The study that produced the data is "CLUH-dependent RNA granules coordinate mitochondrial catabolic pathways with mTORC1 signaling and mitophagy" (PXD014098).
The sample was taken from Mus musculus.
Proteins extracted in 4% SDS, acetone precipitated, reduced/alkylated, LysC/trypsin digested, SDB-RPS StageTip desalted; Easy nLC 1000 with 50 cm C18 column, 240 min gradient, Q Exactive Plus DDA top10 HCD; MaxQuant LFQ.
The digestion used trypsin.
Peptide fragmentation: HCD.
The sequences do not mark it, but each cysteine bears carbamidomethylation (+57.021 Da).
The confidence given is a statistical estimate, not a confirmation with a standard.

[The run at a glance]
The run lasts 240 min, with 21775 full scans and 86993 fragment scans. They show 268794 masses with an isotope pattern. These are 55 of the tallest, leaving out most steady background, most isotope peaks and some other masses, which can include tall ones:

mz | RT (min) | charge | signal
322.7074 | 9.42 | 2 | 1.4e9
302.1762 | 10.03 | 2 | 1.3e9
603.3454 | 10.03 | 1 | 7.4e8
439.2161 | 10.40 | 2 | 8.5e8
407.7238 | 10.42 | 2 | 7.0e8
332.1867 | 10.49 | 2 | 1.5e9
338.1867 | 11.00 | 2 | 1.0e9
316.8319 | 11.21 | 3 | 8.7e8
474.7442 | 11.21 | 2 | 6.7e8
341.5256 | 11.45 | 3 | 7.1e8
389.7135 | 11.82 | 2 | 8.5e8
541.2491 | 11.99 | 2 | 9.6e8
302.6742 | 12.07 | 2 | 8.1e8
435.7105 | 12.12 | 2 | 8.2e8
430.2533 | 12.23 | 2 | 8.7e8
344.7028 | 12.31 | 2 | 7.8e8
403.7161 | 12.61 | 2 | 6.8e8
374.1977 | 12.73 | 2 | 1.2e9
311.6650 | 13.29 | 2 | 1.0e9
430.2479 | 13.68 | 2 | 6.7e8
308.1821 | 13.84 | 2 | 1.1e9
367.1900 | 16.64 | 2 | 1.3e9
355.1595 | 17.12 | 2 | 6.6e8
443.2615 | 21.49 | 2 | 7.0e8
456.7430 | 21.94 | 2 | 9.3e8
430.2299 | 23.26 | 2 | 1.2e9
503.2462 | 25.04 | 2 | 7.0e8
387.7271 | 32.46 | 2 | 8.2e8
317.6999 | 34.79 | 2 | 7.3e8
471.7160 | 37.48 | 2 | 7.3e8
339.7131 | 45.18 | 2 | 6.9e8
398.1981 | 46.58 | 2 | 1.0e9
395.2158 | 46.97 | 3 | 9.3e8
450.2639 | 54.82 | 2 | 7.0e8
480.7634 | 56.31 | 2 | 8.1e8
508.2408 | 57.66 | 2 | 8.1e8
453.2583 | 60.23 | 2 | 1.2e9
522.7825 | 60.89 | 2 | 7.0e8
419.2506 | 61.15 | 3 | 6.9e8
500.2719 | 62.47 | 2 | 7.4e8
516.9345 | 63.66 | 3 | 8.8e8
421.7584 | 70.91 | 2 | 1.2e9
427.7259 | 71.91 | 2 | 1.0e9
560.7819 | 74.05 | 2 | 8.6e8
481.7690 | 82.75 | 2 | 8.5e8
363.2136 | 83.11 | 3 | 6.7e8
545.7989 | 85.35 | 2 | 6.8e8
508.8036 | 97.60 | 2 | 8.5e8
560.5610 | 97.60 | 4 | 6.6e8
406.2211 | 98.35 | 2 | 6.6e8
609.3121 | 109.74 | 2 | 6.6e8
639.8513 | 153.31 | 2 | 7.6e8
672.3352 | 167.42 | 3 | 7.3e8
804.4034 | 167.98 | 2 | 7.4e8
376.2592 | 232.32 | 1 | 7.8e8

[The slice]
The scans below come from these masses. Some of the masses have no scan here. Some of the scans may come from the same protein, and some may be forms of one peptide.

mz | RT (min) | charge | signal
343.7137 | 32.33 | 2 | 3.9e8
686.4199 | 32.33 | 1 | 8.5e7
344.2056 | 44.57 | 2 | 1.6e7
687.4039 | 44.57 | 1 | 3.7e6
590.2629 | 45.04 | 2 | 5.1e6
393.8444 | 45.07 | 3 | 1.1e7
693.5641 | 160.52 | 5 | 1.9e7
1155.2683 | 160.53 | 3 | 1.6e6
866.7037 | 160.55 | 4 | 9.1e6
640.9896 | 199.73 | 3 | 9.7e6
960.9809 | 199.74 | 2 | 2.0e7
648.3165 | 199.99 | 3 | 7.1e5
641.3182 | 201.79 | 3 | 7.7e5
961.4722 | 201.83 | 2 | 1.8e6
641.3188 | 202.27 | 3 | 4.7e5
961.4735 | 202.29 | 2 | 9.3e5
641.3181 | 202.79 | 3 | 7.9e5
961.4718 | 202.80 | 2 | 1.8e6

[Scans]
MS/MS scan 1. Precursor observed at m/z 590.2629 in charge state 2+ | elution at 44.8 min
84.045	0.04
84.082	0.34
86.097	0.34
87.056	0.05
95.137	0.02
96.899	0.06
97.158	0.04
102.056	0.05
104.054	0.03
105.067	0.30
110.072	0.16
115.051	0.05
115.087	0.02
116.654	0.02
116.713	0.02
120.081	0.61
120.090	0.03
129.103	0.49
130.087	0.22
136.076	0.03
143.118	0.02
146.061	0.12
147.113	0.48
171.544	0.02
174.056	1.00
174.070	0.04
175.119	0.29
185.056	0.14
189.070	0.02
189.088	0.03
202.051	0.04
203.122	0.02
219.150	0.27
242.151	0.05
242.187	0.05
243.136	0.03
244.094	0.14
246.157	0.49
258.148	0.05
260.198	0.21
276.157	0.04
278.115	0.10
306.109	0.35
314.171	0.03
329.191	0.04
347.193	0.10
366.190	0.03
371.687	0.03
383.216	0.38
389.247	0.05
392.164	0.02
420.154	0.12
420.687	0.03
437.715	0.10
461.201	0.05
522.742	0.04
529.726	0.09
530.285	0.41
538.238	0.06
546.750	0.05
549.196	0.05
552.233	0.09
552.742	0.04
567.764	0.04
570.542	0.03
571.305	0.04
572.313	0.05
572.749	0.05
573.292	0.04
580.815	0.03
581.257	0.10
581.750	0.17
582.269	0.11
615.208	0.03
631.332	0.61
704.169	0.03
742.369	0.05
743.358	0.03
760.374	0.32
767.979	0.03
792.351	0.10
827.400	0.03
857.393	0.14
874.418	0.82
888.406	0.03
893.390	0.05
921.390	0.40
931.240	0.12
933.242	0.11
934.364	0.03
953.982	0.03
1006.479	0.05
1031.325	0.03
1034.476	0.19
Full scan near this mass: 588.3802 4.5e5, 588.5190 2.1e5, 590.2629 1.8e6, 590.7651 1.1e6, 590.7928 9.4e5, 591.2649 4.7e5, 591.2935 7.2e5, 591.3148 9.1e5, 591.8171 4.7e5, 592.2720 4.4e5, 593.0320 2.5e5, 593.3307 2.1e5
Explained peaks: 175.119 = y1 +R; 246.157 = y2 +A; 383.216 = y3 +H; 530.285 = y4 +F; 631.332 = y5 +T; 760.374 = y6 +E; 874.418 = y7 +N; 437.715 = y7(2+); 546.750 = y8(2+) +W(diox); 306.109 = b2 +SW(diox); 420.154 = b3 +N; 549.196 = b4 +E; 934.364 = b7 +TFH; 366.190 = y3-17; 742.369 = y6-18; 371.687 = y6-18(2+); 857.393 = y7-17; 538.238 = y8-17(2+); 278.115 = a2; 581.257 = precursor-18(2+); 581.750 = precursor-17(2+); 244.094 = NE internal; 84.045 = Imm-E-18; 87.056 = Imm-N; 102.056 = Imm-E; 110.072 = Imm-H; 120.081 = Imm-F
Top candidate: SW(diox)NETFHAR - probable, 90%
Source protein: ATP synthase peripheral stalk subunit d, mitochondrial (Atp5pd, Q9DCX2)

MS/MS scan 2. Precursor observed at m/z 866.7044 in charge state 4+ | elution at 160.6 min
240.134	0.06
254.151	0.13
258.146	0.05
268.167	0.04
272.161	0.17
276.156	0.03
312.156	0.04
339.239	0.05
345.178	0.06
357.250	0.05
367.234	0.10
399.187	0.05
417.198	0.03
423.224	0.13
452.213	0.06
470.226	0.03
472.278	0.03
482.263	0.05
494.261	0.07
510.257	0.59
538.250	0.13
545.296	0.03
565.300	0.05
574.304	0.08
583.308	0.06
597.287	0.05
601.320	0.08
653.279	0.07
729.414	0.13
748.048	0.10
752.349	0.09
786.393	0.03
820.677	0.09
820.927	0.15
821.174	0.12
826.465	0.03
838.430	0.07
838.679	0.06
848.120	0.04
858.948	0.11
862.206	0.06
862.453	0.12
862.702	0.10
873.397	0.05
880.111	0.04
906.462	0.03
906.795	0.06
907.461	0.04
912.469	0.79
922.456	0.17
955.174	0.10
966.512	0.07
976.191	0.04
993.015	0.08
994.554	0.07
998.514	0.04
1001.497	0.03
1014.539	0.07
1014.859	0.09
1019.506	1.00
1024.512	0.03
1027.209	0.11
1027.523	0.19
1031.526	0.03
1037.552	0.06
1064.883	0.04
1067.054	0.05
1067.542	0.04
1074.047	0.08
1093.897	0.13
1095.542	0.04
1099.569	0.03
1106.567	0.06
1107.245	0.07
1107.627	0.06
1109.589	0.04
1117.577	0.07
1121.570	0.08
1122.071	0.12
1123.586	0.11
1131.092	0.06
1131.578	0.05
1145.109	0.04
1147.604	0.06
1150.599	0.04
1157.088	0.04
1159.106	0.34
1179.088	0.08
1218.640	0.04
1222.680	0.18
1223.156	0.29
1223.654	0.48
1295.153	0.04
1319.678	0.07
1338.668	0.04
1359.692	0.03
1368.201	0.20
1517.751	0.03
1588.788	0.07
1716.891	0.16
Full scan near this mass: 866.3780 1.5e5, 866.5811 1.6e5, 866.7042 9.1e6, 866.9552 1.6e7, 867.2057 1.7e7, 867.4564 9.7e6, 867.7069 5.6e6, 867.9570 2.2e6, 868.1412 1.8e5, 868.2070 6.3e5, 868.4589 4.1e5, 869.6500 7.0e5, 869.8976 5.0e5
Explained peaks: 276.156 = y2 +EK; 423.224 = y3 +F; 538.250 = y4 +D; 653.279 = y5 +D; 752.349 = y6 +V; 922.456 = y8 +GL; 1019.506 = y9 +P; 510.257 = y9(2+); 1147.604 = y10 +K; 574.304 = y10(2+); 1218.640 = y11 +A; 993.015 = y17(2+); 1121.570 = y19(2+) +WA; 748.048 = y19(3+); 1179.088 = y20(2+) +D; 786.393 = y20(3+); 1319.678 = y23(2+) +PAI; 880.111 = y23(3+); 1368.201 = y24(2+) +P; 912.469 = y24(3+); 955.174 = y25(3+) +K; 1064.883 = y28(3+) +LSE; 1093.897 = y29(3+) +S; 820.677 = y29(4+); 1117.577 = y30(3+) +A; 838.430 = y30(4+); 272.161 = b3 +LAS; 472.278 = b5 +LS; 601.320 = b6 +E; 729.414 = b7 +K; 826.465 = b8 +P; 994.554 = b10 +PA; 1222.680 = b12 +ID; 1074.047 = b19(2+); 1123.586 = b20(2+) +V; 1159.106 = b21(2+) +A; 1223.156 = b22(2+) +K; 848.120 = b23(3+) +P; 976.191 = b27(3+); 1014.539 = b28(3+) +D; 1106.567 = b30(3+) +FE; 258.146 = y2-18; 1001.497 = y9-18; 565.300 = y10-18(2+); 1359.692 = y24-17(2+); 254.151 = b3-18; 367.234 = b4-18; 583.308 = b6-18; 1150.599 = b21-17(2+); 862.206 = precursor-18(4+); 862.453 = precursor-17(4+); 268.167 = PGL internal; 345.178 = SEK internal; 417.198 = SLSE internal; 482.263 = PGLVD internal; 494.261 = PPAID internal; 597.287 = PGLVDD internal; 820.927 = y29(4+)+i; 821.174 = y29(4+)+2i; 838.679 = y30(4+)+i; 862.702 = precursor-17(4+)+i; 1122.071 = y19(2+)+i; 1223.654 = b22(2+)+i
Top candidate: LASLSEKPPAIDWAYYRANVAKPGLVDDFEK - confident, 99%
Source protein: ATP synthase peripheral stalk subunit d, mitochondrial (Atp5pd, Q9DCX2)

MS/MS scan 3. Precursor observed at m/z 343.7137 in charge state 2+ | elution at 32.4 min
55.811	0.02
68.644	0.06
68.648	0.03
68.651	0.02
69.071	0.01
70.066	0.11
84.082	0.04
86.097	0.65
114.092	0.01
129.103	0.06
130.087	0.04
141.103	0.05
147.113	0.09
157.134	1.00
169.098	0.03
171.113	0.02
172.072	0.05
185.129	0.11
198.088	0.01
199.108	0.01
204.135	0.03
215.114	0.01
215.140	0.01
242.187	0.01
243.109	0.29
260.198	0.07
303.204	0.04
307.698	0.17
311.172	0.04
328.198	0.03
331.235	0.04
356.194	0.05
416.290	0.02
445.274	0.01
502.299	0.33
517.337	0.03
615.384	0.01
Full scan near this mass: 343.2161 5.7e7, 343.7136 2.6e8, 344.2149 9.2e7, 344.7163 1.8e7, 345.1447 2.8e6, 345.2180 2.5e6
Explained peaks: 147.113 = y1 +K; 260.198 = y2 +L; 331.235 = y3 +A; 445.274 = y4 +N; 502.299 = y5 +G; 615.384 = y6 +I; 185.129 = b2 +AI; 356.194 = b4 +GN; 129.103 = y1-18; 130.087 = y1-17; 242.187 = y2-18; 157.134 = a2; 328.198 = a4; 171.113 = IG internal; 172.072 = GN internal; 243.109 = GNA internal; 84.082 = Imm-K-17; 86.097 = Imm-L/I
Top candidate: AIGNALK - confident, 99%
Source protein: ATP synthase peripheral stalk subunit d, mitochondrial (Atp5pd, Q9DCX2)

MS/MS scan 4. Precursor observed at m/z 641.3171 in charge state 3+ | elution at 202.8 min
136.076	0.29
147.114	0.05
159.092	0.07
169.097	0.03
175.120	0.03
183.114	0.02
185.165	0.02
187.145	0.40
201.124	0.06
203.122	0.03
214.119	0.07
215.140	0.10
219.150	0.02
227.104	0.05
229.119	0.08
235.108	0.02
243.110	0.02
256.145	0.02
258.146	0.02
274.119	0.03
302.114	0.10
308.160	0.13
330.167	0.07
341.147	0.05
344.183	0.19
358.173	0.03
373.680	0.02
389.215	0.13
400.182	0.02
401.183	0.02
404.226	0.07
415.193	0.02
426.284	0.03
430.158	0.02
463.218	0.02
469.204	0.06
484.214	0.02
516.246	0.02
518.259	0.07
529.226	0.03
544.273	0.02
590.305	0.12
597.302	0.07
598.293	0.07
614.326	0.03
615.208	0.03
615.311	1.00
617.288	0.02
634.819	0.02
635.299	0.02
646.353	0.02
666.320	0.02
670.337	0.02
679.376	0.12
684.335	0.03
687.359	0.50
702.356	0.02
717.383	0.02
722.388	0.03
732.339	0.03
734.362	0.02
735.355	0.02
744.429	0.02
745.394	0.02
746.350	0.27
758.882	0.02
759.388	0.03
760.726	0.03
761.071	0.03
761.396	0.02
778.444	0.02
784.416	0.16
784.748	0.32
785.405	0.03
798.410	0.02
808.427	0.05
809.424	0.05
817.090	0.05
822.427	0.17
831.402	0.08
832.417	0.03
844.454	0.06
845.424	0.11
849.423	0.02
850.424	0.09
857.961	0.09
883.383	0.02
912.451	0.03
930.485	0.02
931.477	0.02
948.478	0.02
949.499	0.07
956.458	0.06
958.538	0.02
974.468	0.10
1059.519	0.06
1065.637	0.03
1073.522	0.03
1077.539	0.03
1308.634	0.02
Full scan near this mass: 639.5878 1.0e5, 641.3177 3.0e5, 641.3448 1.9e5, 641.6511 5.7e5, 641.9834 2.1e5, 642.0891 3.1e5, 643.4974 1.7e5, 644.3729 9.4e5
Explained peaks: 147.114 = y1 +K; 389.215 = y3 +NQ; 518.259 = y4 +Q(deam); 308.160 = y5(2+) +P; 746.350 = y6 +M; 373.680 = y6(2+); 845.424 = y7 +V; 974.468 = y8 +E; 1073.522 = y9 +V; 215.140 = b2 +TI; 330.167 = b3 +D; 516.246 = b4 +W; 615.311 = b5 +V; 702.356 = b6 +S; 849.423 = b7 +F; 948.478 = b8 +V; 1077.539 = b9 +E; 258.146 = y2-17; 598.293 = y5-17; 956.458 = y8-18; 597.302 = b5-18; 684.335 = b6-18; 831.402 = b7-18; 930.485 = b8-18; 1059.519 = b9-18; 187.145 = a2; 201.124 = ID-28 internal; 227.104 = PQ(deam) internal; 229.119 = ID internal; 235.108 = SF internal; 243.110 = NQ internal; 274.119 = DW-28 internal; 302.114 = DW internal; 341.147 = PQ(deam)N internal; 401.183 = DWV internal; 463.218 = SFVE internal; 469.204 = PQ(deam)NQ internal; 159.092 = Imm-W
Top candidate: TIDWVSFVEVMPQ(deam)NQK - probable, 90%
Source protein: ATP synthase peripheral stalk subunit d, mitochondrial (Atp5pd, Q9DCX2)

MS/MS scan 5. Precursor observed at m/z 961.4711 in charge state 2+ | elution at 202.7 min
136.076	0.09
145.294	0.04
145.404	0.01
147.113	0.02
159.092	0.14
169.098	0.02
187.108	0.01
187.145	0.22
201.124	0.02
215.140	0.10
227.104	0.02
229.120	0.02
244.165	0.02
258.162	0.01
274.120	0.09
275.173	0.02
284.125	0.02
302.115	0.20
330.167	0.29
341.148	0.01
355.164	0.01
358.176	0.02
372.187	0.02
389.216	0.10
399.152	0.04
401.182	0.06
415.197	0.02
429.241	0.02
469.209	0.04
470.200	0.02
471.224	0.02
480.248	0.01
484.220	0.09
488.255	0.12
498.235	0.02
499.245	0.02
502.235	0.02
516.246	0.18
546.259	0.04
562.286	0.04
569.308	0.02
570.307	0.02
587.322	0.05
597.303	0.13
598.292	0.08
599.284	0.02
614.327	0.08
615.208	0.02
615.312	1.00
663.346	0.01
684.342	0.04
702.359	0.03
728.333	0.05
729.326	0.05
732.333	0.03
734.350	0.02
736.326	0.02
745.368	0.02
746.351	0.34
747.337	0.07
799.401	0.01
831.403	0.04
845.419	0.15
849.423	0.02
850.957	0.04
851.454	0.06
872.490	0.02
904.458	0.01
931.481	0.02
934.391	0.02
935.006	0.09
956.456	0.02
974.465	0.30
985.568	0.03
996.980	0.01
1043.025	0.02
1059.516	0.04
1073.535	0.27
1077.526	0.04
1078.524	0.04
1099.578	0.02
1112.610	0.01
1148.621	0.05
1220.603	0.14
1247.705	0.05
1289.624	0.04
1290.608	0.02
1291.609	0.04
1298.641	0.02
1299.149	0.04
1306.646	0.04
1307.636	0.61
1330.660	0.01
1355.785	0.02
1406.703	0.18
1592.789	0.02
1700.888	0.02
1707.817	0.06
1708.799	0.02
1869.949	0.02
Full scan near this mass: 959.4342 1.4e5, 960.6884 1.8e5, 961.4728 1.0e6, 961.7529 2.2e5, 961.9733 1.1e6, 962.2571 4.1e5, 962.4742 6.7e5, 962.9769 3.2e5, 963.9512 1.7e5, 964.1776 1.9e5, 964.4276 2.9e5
Same neutral mass as scan 4, in a different charge state and at about the same time. Shared peaks include scan 4's b7, b9, y1, y3, y6, y7, y8 and y9.
Explained peaks: 147.113 = y1 +K; 275.173 = y2 +Q; 389.216 = y3 +N; 746.351 = y6 +MPQ(deam); 845.419 = y7 +V; 974.465 = y8 +E; 1073.535 = y9 +V; 1220.603 = y10 +F; 1406.703 = y12 +VS; 1592.789 = y13 +W; 1707.817 = y14 +D; 215.140 = b2 +TI; 330.167 = b3 +D; 516.246 = b4 +W; 615.312 = b5 +V; 849.423 = b7 +SF; 1077.526 = b9 +VE; 1307.636 = b11 +VM; 372.187 = y3-17; 598.292 = y5-17; 729.326 = y6-17; 956.456 = y8-18; 1290.608 = y11-17; 498.235 = b4-18; 597.303 = b5-18; 684.342 = b6-18; 831.403 = b7-18; 1059.516 = b9-18; 1289.624 = b11-18; 187.145 = a2; 488.255 = a4; 587.322 = a5; 169.098 = VS-18 internal; 187.108 = VS internal; 201.124 = ID-28 internal; 227.104 = PQ(deam) internal; 229.120 = ID internal; 274.120 = DW-28 internal; 302.115 = DW internal; 341.148 = PQ(deam)N internal; 401.182 = DWV internal; 415.197 = IDW internal; 469.209 = PQ(deam)NQ internal; 159.092 = Imm-W; 1078.524 = b9+i
Top candidate: TIDWVSFVEVMPQ(deam)NQK - probable, 95%
Source protein: ATP synthase peripheral stalk subunit d, mitochondrial (Atp5pd, Q9DCX2)

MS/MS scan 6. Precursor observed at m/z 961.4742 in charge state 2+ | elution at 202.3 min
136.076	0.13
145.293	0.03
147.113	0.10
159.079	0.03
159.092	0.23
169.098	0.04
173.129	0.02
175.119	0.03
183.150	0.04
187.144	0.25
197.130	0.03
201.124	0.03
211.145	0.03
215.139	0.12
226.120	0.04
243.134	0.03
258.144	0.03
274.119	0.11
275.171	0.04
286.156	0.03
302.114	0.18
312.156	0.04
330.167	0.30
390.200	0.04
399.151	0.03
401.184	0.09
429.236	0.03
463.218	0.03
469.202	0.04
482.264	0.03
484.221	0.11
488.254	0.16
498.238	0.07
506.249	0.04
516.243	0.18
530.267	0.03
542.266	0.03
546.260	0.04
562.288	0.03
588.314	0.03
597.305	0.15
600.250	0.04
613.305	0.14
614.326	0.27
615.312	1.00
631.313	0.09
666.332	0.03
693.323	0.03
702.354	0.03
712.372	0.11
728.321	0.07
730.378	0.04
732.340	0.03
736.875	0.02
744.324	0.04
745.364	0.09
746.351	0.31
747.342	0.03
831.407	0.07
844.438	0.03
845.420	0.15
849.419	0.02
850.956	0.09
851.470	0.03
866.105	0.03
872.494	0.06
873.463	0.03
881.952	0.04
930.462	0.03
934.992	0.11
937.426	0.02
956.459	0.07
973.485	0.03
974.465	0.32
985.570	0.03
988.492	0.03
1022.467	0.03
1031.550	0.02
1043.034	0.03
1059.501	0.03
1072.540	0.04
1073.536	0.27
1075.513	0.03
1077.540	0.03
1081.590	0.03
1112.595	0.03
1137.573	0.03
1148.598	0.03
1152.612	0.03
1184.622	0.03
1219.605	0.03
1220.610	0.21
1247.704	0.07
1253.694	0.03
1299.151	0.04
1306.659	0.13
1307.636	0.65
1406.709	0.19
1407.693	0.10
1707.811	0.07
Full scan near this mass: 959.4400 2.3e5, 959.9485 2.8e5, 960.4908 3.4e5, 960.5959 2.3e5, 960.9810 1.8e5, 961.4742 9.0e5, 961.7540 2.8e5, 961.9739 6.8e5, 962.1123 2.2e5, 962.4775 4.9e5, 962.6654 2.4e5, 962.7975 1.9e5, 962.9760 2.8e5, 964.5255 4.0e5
Same neutral mass as scan 4, at another charge and at about the same time. A modification may sit on another residue here, which would move the fragments between the two sites. Recurring here: that scan's b6, b7, b9, y1, y6, y7, y8 and y9.
Explained peaks: 147.113 = y1 +K; 275.171 = y2 +Q; 390.200 = y3 +N(deam); 746.351 = y6 +MPQ; 845.420 = y7 +V; 974.465 = y8 +E; 1073.536 = y9 +V; 1220.610 = y10 +F; 1406.709 = y12 +VS; 1707.811 = y14 +DW; 215.139 = b2 +TI; 330.167 = b3 +D; 516.243 = b4 +W; 615.312 = b5 +V; 702.354 = b6 +S; 849.419 = b7 +F; 1077.540 = b9 +VE; 1307.636 = b11 +VM; 258.144 = y2-17; 956.459 = y8-18; 197.130 = b2-18; 312.156 = b3-18; 498.238 = b4-18; 597.305 = b5-18; 831.407 = b7-18; 930.462 = b8-18; 1059.501 = b9-18; 187.144 = a2; 488.254 = a4; 226.120 = PQ internal; 274.119 = DW-28 internal; 286.156 = WV internal; 302.114 = DW internal; 401.184 = DWV internal; 463.218 = SFVE internal; 469.202 = PQN(deam)Q internal; 159.092 = Imm-W
Top candidate: TIDWVSFVEVMPQN(deam)QK - probable, 85%; or TIDWVSFVEVMPQ(deam)NQK - unlikely, 5%; or TIDWVSFVEVMPQNQ(deam)K - unlikely, 5%
Source protein: ATP synthase peripheral stalk subunit d, mitochondrial (Atp5pd, Q9DCX2)

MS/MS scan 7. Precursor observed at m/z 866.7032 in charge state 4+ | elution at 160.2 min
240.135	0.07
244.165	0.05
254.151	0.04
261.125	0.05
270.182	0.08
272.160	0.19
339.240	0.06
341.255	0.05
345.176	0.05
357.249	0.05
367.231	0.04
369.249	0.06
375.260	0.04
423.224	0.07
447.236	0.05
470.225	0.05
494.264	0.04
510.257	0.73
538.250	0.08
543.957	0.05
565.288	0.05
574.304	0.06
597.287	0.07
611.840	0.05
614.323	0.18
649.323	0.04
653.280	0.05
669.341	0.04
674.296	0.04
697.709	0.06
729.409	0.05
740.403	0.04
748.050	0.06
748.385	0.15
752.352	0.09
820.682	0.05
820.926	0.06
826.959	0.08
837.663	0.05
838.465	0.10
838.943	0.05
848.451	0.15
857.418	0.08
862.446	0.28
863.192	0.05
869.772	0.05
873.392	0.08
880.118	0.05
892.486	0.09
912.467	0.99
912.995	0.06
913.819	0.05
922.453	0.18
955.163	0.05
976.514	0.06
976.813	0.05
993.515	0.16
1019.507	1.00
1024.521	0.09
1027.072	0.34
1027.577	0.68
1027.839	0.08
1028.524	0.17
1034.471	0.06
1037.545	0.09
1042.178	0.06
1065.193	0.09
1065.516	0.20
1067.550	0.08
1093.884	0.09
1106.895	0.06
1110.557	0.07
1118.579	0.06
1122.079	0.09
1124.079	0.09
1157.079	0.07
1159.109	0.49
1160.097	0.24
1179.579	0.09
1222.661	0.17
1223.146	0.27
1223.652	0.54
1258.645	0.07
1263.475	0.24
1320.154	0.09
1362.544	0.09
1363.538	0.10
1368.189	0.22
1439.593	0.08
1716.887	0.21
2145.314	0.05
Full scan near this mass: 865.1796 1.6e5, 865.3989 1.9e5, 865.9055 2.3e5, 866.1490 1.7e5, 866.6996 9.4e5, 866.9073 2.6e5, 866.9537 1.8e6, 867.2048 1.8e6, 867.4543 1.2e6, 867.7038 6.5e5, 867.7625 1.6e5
The same precursor as scan 2 and at about the same time. The peaks in common include that scan's y9(2+), y10(2+), y19(3+), y23(3+), y24(2+), y24(3+), y25(3+) and y29(3+).
Explained peaks: 423.224 = y3 +FEK; 538.250 = y4 +D; 653.280 = y5 +D; 752.352 = y6 +V; 922.453 = y8 +GL; 1019.507 = y9 +P; 510.257 = y9(2+); 574.304 = y10(2+) +K; 1028.524 = y18(2+); 748.050 = y19(3+) +W; 880.118 = y23(3+); 1368.189 = y24(2+) +P; 912.467 = y24(3+); 955.163 = y25(3+) +K; 1093.884 = y29(3+); 272.160 = b3 +LAS; 729.409 = b7; 1222.661 = b12; 611.840 = b12(2+); 740.403 = b14(2+) +WA; 1159.109 = b21(2+); 1223.146 = b22(2+) +K; 254.151 = b3-18; 367.231 = b4-18; 244.165 = a3; 862.446 = precursor-17(4+); 270.182 = GLV internal; 345.176 = SEK internal; 494.264 = PPAID internal; 597.287 = PGLVDD internal; 748.385 = y19(3+)+i; 1223.652 = b22(2+)+i
Top candidate: LASLSEKPPAIDWAYYRANVAKPGLVDDFEK - confident, 99%
Source protein: ATP synthase peripheral stalk subunit d, mitochondrial (Atp5pd, Q9DCX2)

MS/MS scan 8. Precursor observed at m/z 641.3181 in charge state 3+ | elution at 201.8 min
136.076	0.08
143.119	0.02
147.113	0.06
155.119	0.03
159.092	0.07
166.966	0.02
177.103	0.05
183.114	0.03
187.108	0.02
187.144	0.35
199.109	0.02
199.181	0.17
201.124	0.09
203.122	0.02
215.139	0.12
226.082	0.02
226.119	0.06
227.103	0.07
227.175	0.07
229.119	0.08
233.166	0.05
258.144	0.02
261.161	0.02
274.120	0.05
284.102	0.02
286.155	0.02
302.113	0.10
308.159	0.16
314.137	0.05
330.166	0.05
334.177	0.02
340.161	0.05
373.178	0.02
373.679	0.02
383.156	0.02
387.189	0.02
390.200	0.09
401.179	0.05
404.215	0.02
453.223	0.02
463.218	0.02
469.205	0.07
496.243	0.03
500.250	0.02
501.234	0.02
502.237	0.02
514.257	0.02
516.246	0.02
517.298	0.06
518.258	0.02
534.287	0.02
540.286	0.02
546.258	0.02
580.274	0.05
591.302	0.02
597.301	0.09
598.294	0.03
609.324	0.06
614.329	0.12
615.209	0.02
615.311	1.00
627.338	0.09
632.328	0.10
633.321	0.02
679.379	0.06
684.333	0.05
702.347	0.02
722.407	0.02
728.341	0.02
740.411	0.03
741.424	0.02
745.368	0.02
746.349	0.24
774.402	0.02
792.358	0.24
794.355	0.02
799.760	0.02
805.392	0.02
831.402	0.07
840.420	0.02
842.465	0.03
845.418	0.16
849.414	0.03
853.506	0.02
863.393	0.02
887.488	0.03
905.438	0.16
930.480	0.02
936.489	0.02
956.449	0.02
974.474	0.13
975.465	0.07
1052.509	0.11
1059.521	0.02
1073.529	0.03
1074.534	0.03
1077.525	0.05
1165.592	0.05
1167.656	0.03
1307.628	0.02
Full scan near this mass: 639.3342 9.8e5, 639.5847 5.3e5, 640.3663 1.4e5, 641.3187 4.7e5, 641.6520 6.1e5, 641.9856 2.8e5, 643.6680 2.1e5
The same neutral mass as scan 6, at another charge and at about the same time. A modification may sit on another residue here, which would move the fragments between the two sites. Recurring here: scan 6's b7, b9, b11, y1, y3, y6, y7 and y9.
Explained peaks: 147.113 = y1 +K; 390.200 = y3 +NQ(deam); 518.258 = y4 +Q; 308.159 = y5(2+) +P; 746.349 = y6 +M; 373.679 = y6(2+); 845.418 = y7 +V; 1073.529 = y9 +VE; 215.139 = b2 +TI; 330.166 = b3 +D; 516.246 = b4 +W; 615.311 = b5 +V; 702.347 = b6 +S; 849.414 = b7 +F; 1077.525 = b9 +VE; 1307.628 = b11 +VM; 258.144 = y2-18; 500.250 = y4-18; 501.234 = y4-17; 956.449 = y8-18; 597.301 = b5-18; 684.333 = b6-18; 831.402 = b7-18; 930.480 = b8-18; 1059.521 = b9-18; 187.144 = a2; 187.108 = VS internal; 201.124 = ID-28 internal; 226.119 = PQ internal; 229.119 = ID internal; 274.120 = DW-28 internal; 286.155 = WV internal; 302.113 = DW internal; 334.177 = VSF internal; 340.161 = PQN internal; 401.179 = DWV internal; 463.218 = SFVE internal; 469.205 = PQNQ(deam) internal; 159.092 = Imm-W; 1074.534 = y9+i
Top candidate: TIDWVSFVEVMPQNQ(deam)K - probable, 85%; or TIDWVSFVEVMPQN(deam)QK - unlikely, 15%
Source protein: ATP synthase peripheral stalk subunit d, mitochondrial (Atp5pd, Q9DCX2)

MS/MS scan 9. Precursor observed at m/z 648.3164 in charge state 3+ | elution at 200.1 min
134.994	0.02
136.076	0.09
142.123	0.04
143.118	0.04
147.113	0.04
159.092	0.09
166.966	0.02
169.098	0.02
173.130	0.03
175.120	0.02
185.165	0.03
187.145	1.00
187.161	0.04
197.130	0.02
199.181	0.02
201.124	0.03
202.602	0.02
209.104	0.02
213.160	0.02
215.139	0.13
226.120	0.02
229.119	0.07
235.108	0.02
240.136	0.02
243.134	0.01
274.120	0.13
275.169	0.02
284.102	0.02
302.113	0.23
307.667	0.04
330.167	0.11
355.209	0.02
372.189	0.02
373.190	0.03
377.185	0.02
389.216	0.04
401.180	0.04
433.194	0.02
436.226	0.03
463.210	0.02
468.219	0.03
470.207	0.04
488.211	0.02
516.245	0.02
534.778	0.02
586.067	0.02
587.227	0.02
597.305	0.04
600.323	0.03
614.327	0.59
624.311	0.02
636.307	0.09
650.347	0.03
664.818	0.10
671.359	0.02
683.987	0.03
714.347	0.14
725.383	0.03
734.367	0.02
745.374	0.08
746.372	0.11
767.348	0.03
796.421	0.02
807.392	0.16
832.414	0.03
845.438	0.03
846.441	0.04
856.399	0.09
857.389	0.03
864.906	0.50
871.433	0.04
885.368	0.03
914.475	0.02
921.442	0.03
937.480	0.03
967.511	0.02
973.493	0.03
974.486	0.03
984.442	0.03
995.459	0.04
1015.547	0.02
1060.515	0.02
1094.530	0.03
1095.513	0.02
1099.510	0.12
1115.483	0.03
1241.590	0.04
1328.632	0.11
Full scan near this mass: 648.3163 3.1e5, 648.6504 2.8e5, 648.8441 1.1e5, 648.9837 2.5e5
Relative to scan 6, the neutral mass is about 20.99 Da heavier. Shared peaks include scan 6's b2, b3, b4, y1 and y2. Shifted by that mass: scan 6's y8 to 995.459, y9 to 1094.530, y10 to 1241.590.
Explained peaks: 147.113 = y1 +K; 275.169 = y2 +Q; 389.216 = y3 +N; 614.327 = y5 +PQ; 307.667 = y5(2+); 745.374 = y6 +M; 373.190 = y6(2+); 995.459 = y8 +E(na)V; 1094.530 = y9 +V; 1241.590 = y10 +F; 1328.632 = y11 +S; 664.818 = y11(2+); 714.347 = y12(2+) +V; 807.392 = y13(2+) +W; 864.906 = y14(2+) +D; 921.442 = y15(2+) +I; 215.139 = b2 +TI; 330.167 = b3 +D; 516.245 = b4 +W; 1099.510 = b9; 372.189 = y3-17; 856.399 = y14-17(2+); 197.130 = b2-18; 597.305 = b5-18; 187.145 = a2; 201.124 = ID-28 internal; 226.120 = PQ internal; 229.119 = ID internal; 235.108 = SF internal; 274.120 = DW-28 internal; 302.113 = DW internal; 401.180 = DWV internal; 468.219 = PQNQ internal; 488.211 = DWVS internal; 159.092 = Imm-W
Top candidate: TIDWVSFVEVMPQNQK + a sodium ion in place of a proton (+21.982 Da) (site open) - probable, 90%
Source protein: ATP synthase peripheral stalk subunit d, mitochondrial (Atp5pd, Q9DCX2)

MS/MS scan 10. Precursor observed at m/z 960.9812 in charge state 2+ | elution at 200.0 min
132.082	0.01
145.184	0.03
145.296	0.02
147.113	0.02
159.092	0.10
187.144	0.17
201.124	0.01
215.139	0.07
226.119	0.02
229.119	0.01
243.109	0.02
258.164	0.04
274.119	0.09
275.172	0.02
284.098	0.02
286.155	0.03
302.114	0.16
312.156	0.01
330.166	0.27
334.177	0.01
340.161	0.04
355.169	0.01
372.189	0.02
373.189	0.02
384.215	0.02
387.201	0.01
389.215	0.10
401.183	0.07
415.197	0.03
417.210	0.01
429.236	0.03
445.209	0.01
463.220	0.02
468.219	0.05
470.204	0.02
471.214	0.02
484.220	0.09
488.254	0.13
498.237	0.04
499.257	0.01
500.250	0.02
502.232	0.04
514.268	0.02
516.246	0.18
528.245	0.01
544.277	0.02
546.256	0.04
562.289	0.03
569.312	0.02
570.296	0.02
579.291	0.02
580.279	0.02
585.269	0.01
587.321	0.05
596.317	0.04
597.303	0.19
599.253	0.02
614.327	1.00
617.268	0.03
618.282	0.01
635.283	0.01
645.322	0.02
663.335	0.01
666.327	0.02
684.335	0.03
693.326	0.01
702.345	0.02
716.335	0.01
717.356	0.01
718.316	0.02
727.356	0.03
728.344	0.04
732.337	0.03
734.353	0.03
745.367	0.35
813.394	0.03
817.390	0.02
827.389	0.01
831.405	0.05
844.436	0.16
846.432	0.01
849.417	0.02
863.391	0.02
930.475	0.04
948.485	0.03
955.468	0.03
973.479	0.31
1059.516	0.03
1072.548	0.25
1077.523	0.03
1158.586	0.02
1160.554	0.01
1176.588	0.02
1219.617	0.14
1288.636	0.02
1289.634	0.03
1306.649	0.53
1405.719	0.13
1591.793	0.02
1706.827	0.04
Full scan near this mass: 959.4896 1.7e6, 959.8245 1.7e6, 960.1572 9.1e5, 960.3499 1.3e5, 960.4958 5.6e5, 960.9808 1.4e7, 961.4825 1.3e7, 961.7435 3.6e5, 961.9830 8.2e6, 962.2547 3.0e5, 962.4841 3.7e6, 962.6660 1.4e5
Compared with scan 5, this peptide measures about 0.98 Da lighter. Shared peaks include scan 5's b2, b3, b4, b7, b9, y1, y2 and y3. Shifted by that mass: that scan's y6 to 745.367, y7 to 844.436, y8 to 973.479, y9 to 1072.548, y10 to 1219.617.
Explained peaks: 147.113 = y1 +K; 275.172 = y2 +Q; 389.215 = y3 +N; 614.327 = y5 +PQ; 745.367 = y6 +M; 844.436 = y7 +V; 973.479 = y8 +E; 1072.548 = y9 +V; 1219.617 = y10 +F; 1306.649 = y11 +S; 1405.719 = y12 +V; 1591.793 = y13 +W; 1706.827 = y14 +D; 215.139 = b2 +TI; 330.166 = b3 +D; 516.246 = b4 +W; 702.345 = b6 +VS; 849.417 = b7 +F; 948.485 = b8 +V; 1077.523 = b9 +E; 1176.588 = b10 +V; 372.189 = y3-17; 500.250 = y4-17; 728.344 = y6-17; 955.468 = y8-18; 1288.636 = y11-18; 312.156 = b3-18; 498.237 = b4-18; 597.303 = b5-18; 684.335 = b6-18; 831.405 = b7-18; 930.475 = b8-18; 1059.516 = b9-18; 1158.586 = b10-18; 1289.634 = b11-18; 187.144 = a2; 488.254 = a4; 201.124 = ID-28 internal; 226.119 = PQ internal; 229.119 = ID internal; 243.109 = QN internal; 274.119 = DW-28 internal; 286.155 = WV internal; 302.114 = DW internal; 334.177 = VSF internal; 340.161 = PQN internal; 373.189 = WVS internal; 401.183 = DWV internal; 415.197 = IDW internal; 463.220 = SFVE internal; 468.219 = PQNQ internal; 514.268 = IDWV internal; 159.092 = Imm-W
Top candidate: TIDWVSFVEVMPQNQK - confident, 99%
Source protein: ATP synthase peripheral stalk subunit d, mitochondrial (Atp5pd, Q9DCX2)

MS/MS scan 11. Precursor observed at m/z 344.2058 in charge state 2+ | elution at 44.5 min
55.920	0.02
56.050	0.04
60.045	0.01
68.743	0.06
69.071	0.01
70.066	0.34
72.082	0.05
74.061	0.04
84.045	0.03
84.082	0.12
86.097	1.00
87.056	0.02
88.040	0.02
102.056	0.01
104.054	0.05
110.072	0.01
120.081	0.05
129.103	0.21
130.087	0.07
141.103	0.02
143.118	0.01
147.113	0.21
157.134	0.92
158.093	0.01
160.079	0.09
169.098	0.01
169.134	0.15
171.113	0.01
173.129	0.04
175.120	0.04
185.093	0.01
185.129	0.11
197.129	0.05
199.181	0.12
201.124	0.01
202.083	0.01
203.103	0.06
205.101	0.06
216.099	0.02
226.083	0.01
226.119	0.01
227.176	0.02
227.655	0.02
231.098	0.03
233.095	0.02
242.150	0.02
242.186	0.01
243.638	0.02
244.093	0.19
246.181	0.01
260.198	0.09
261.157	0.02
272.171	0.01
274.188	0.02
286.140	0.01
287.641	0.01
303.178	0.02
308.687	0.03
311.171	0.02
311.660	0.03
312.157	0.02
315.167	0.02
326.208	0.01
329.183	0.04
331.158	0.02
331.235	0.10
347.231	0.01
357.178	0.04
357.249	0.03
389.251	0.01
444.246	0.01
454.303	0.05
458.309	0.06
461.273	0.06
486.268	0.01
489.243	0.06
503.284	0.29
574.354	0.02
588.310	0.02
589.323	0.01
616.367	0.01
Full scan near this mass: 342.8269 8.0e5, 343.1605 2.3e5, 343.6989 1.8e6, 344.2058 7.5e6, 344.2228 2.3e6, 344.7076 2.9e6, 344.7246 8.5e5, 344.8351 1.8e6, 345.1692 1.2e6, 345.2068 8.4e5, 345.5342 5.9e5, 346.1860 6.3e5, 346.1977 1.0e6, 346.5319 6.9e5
Relative to scan 3, this peptide measures about 0.98 Da heavier. The peaks in common include that scan's b2, y1, y2 and y3. Shifted by that mass: that scan's b4 to 357.178, y5 to 503.284, y6 to 616.367.
Explained peaks: 147.113 = y1 +K; 260.198 = y2 +L; 331.235 = y3 +A; 503.284 = y5 +GN(deam); 616.367 = y6 +I; 308.687 = y6(2+); 185.129 = b2 +AI; 242.150 = b3 +G; 357.178 = b4 +N(deam); 129.103 = y1-18; 130.087 = y1-17; 242.186 = y2-18; 157.134 = a2; 329.183 = a4; 143.118 = IG-28 internal; 171.113 = IG internal; 244.093 = GN(deam)A internal; 286.140 = IGN(deam) internal; 84.082 = Imm-K-17; 86.097 = Imm-L/I
Top candidate: AIGN(deam)ALK - confident, 99%
Source protein: ATP synthase peripheral stalk subunit d, mitochondrial (Atp5pd, Q9DCX2)

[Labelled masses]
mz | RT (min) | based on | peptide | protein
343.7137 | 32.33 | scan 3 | AIGNALK | Atp5pd
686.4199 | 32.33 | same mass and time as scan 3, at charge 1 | AIGNALK | Atp5pd
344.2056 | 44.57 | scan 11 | AIGN(deam)ALK | Atp5pd
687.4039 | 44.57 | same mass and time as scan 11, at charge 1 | AIGN(deam)ALK | Atp5pd
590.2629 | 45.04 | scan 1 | SW(diox)NETFHAR | Atp5pd
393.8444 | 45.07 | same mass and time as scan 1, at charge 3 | SW(diox)NETFHAR | Atp5pd
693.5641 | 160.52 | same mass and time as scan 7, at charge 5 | LASLSEKPPAIDWAYYRANVAKPGLVDDFEK | Atp5pd
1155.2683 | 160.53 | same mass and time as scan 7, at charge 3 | LASLSEKPPAIDWAYYRANVAKPGLVDDFEK | Atp5pd
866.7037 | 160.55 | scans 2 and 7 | LASLSEKPPAIDWAYYRANVAKPGLVDDFEK | Atp5pd
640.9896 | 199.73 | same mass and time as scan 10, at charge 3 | TIDWVSFVEVMPQNQK | Atp5pd
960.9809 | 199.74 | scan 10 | TIDWVSFVEVMPQNQK | Atp5pd
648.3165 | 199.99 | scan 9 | TIDWVSFVEVMPQNQK and a sodium ion in place of a proton (+21.982 Da), position not fixed by the fragments | Atp5pd
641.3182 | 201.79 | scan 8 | TIDWVSFVEVMPQNQ(deam)K (site uncertain) | Atp5pd
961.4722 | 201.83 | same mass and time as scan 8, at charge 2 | TIDWVSFVEVMPQNQ(deam)K (site uncertain) | Atp5pd
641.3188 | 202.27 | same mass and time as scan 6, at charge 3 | TIDWVSFVEVMPQN(deam)QK (site uncertain) | Atp5pd
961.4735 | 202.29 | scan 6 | TIDWVSFVEVMPQN(deam)QK (site uncertain) | Atp5pd
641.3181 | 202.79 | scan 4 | TIDWVSFVEVMPQ(deam)NQK | Atp5pd
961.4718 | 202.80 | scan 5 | TIDWVSFVEVMPQ(deam)NQK | Atp5pd

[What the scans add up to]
- Scans 1, 2, 3, 4, 5, 6, 7, 8, 9, 10 and 11: 4 peptides of ATP synthase peripheral stalk subunit d, mitochondrial (Atp5pd, Q9DCX2). These scans cover residues 10-72 of its 161 residues.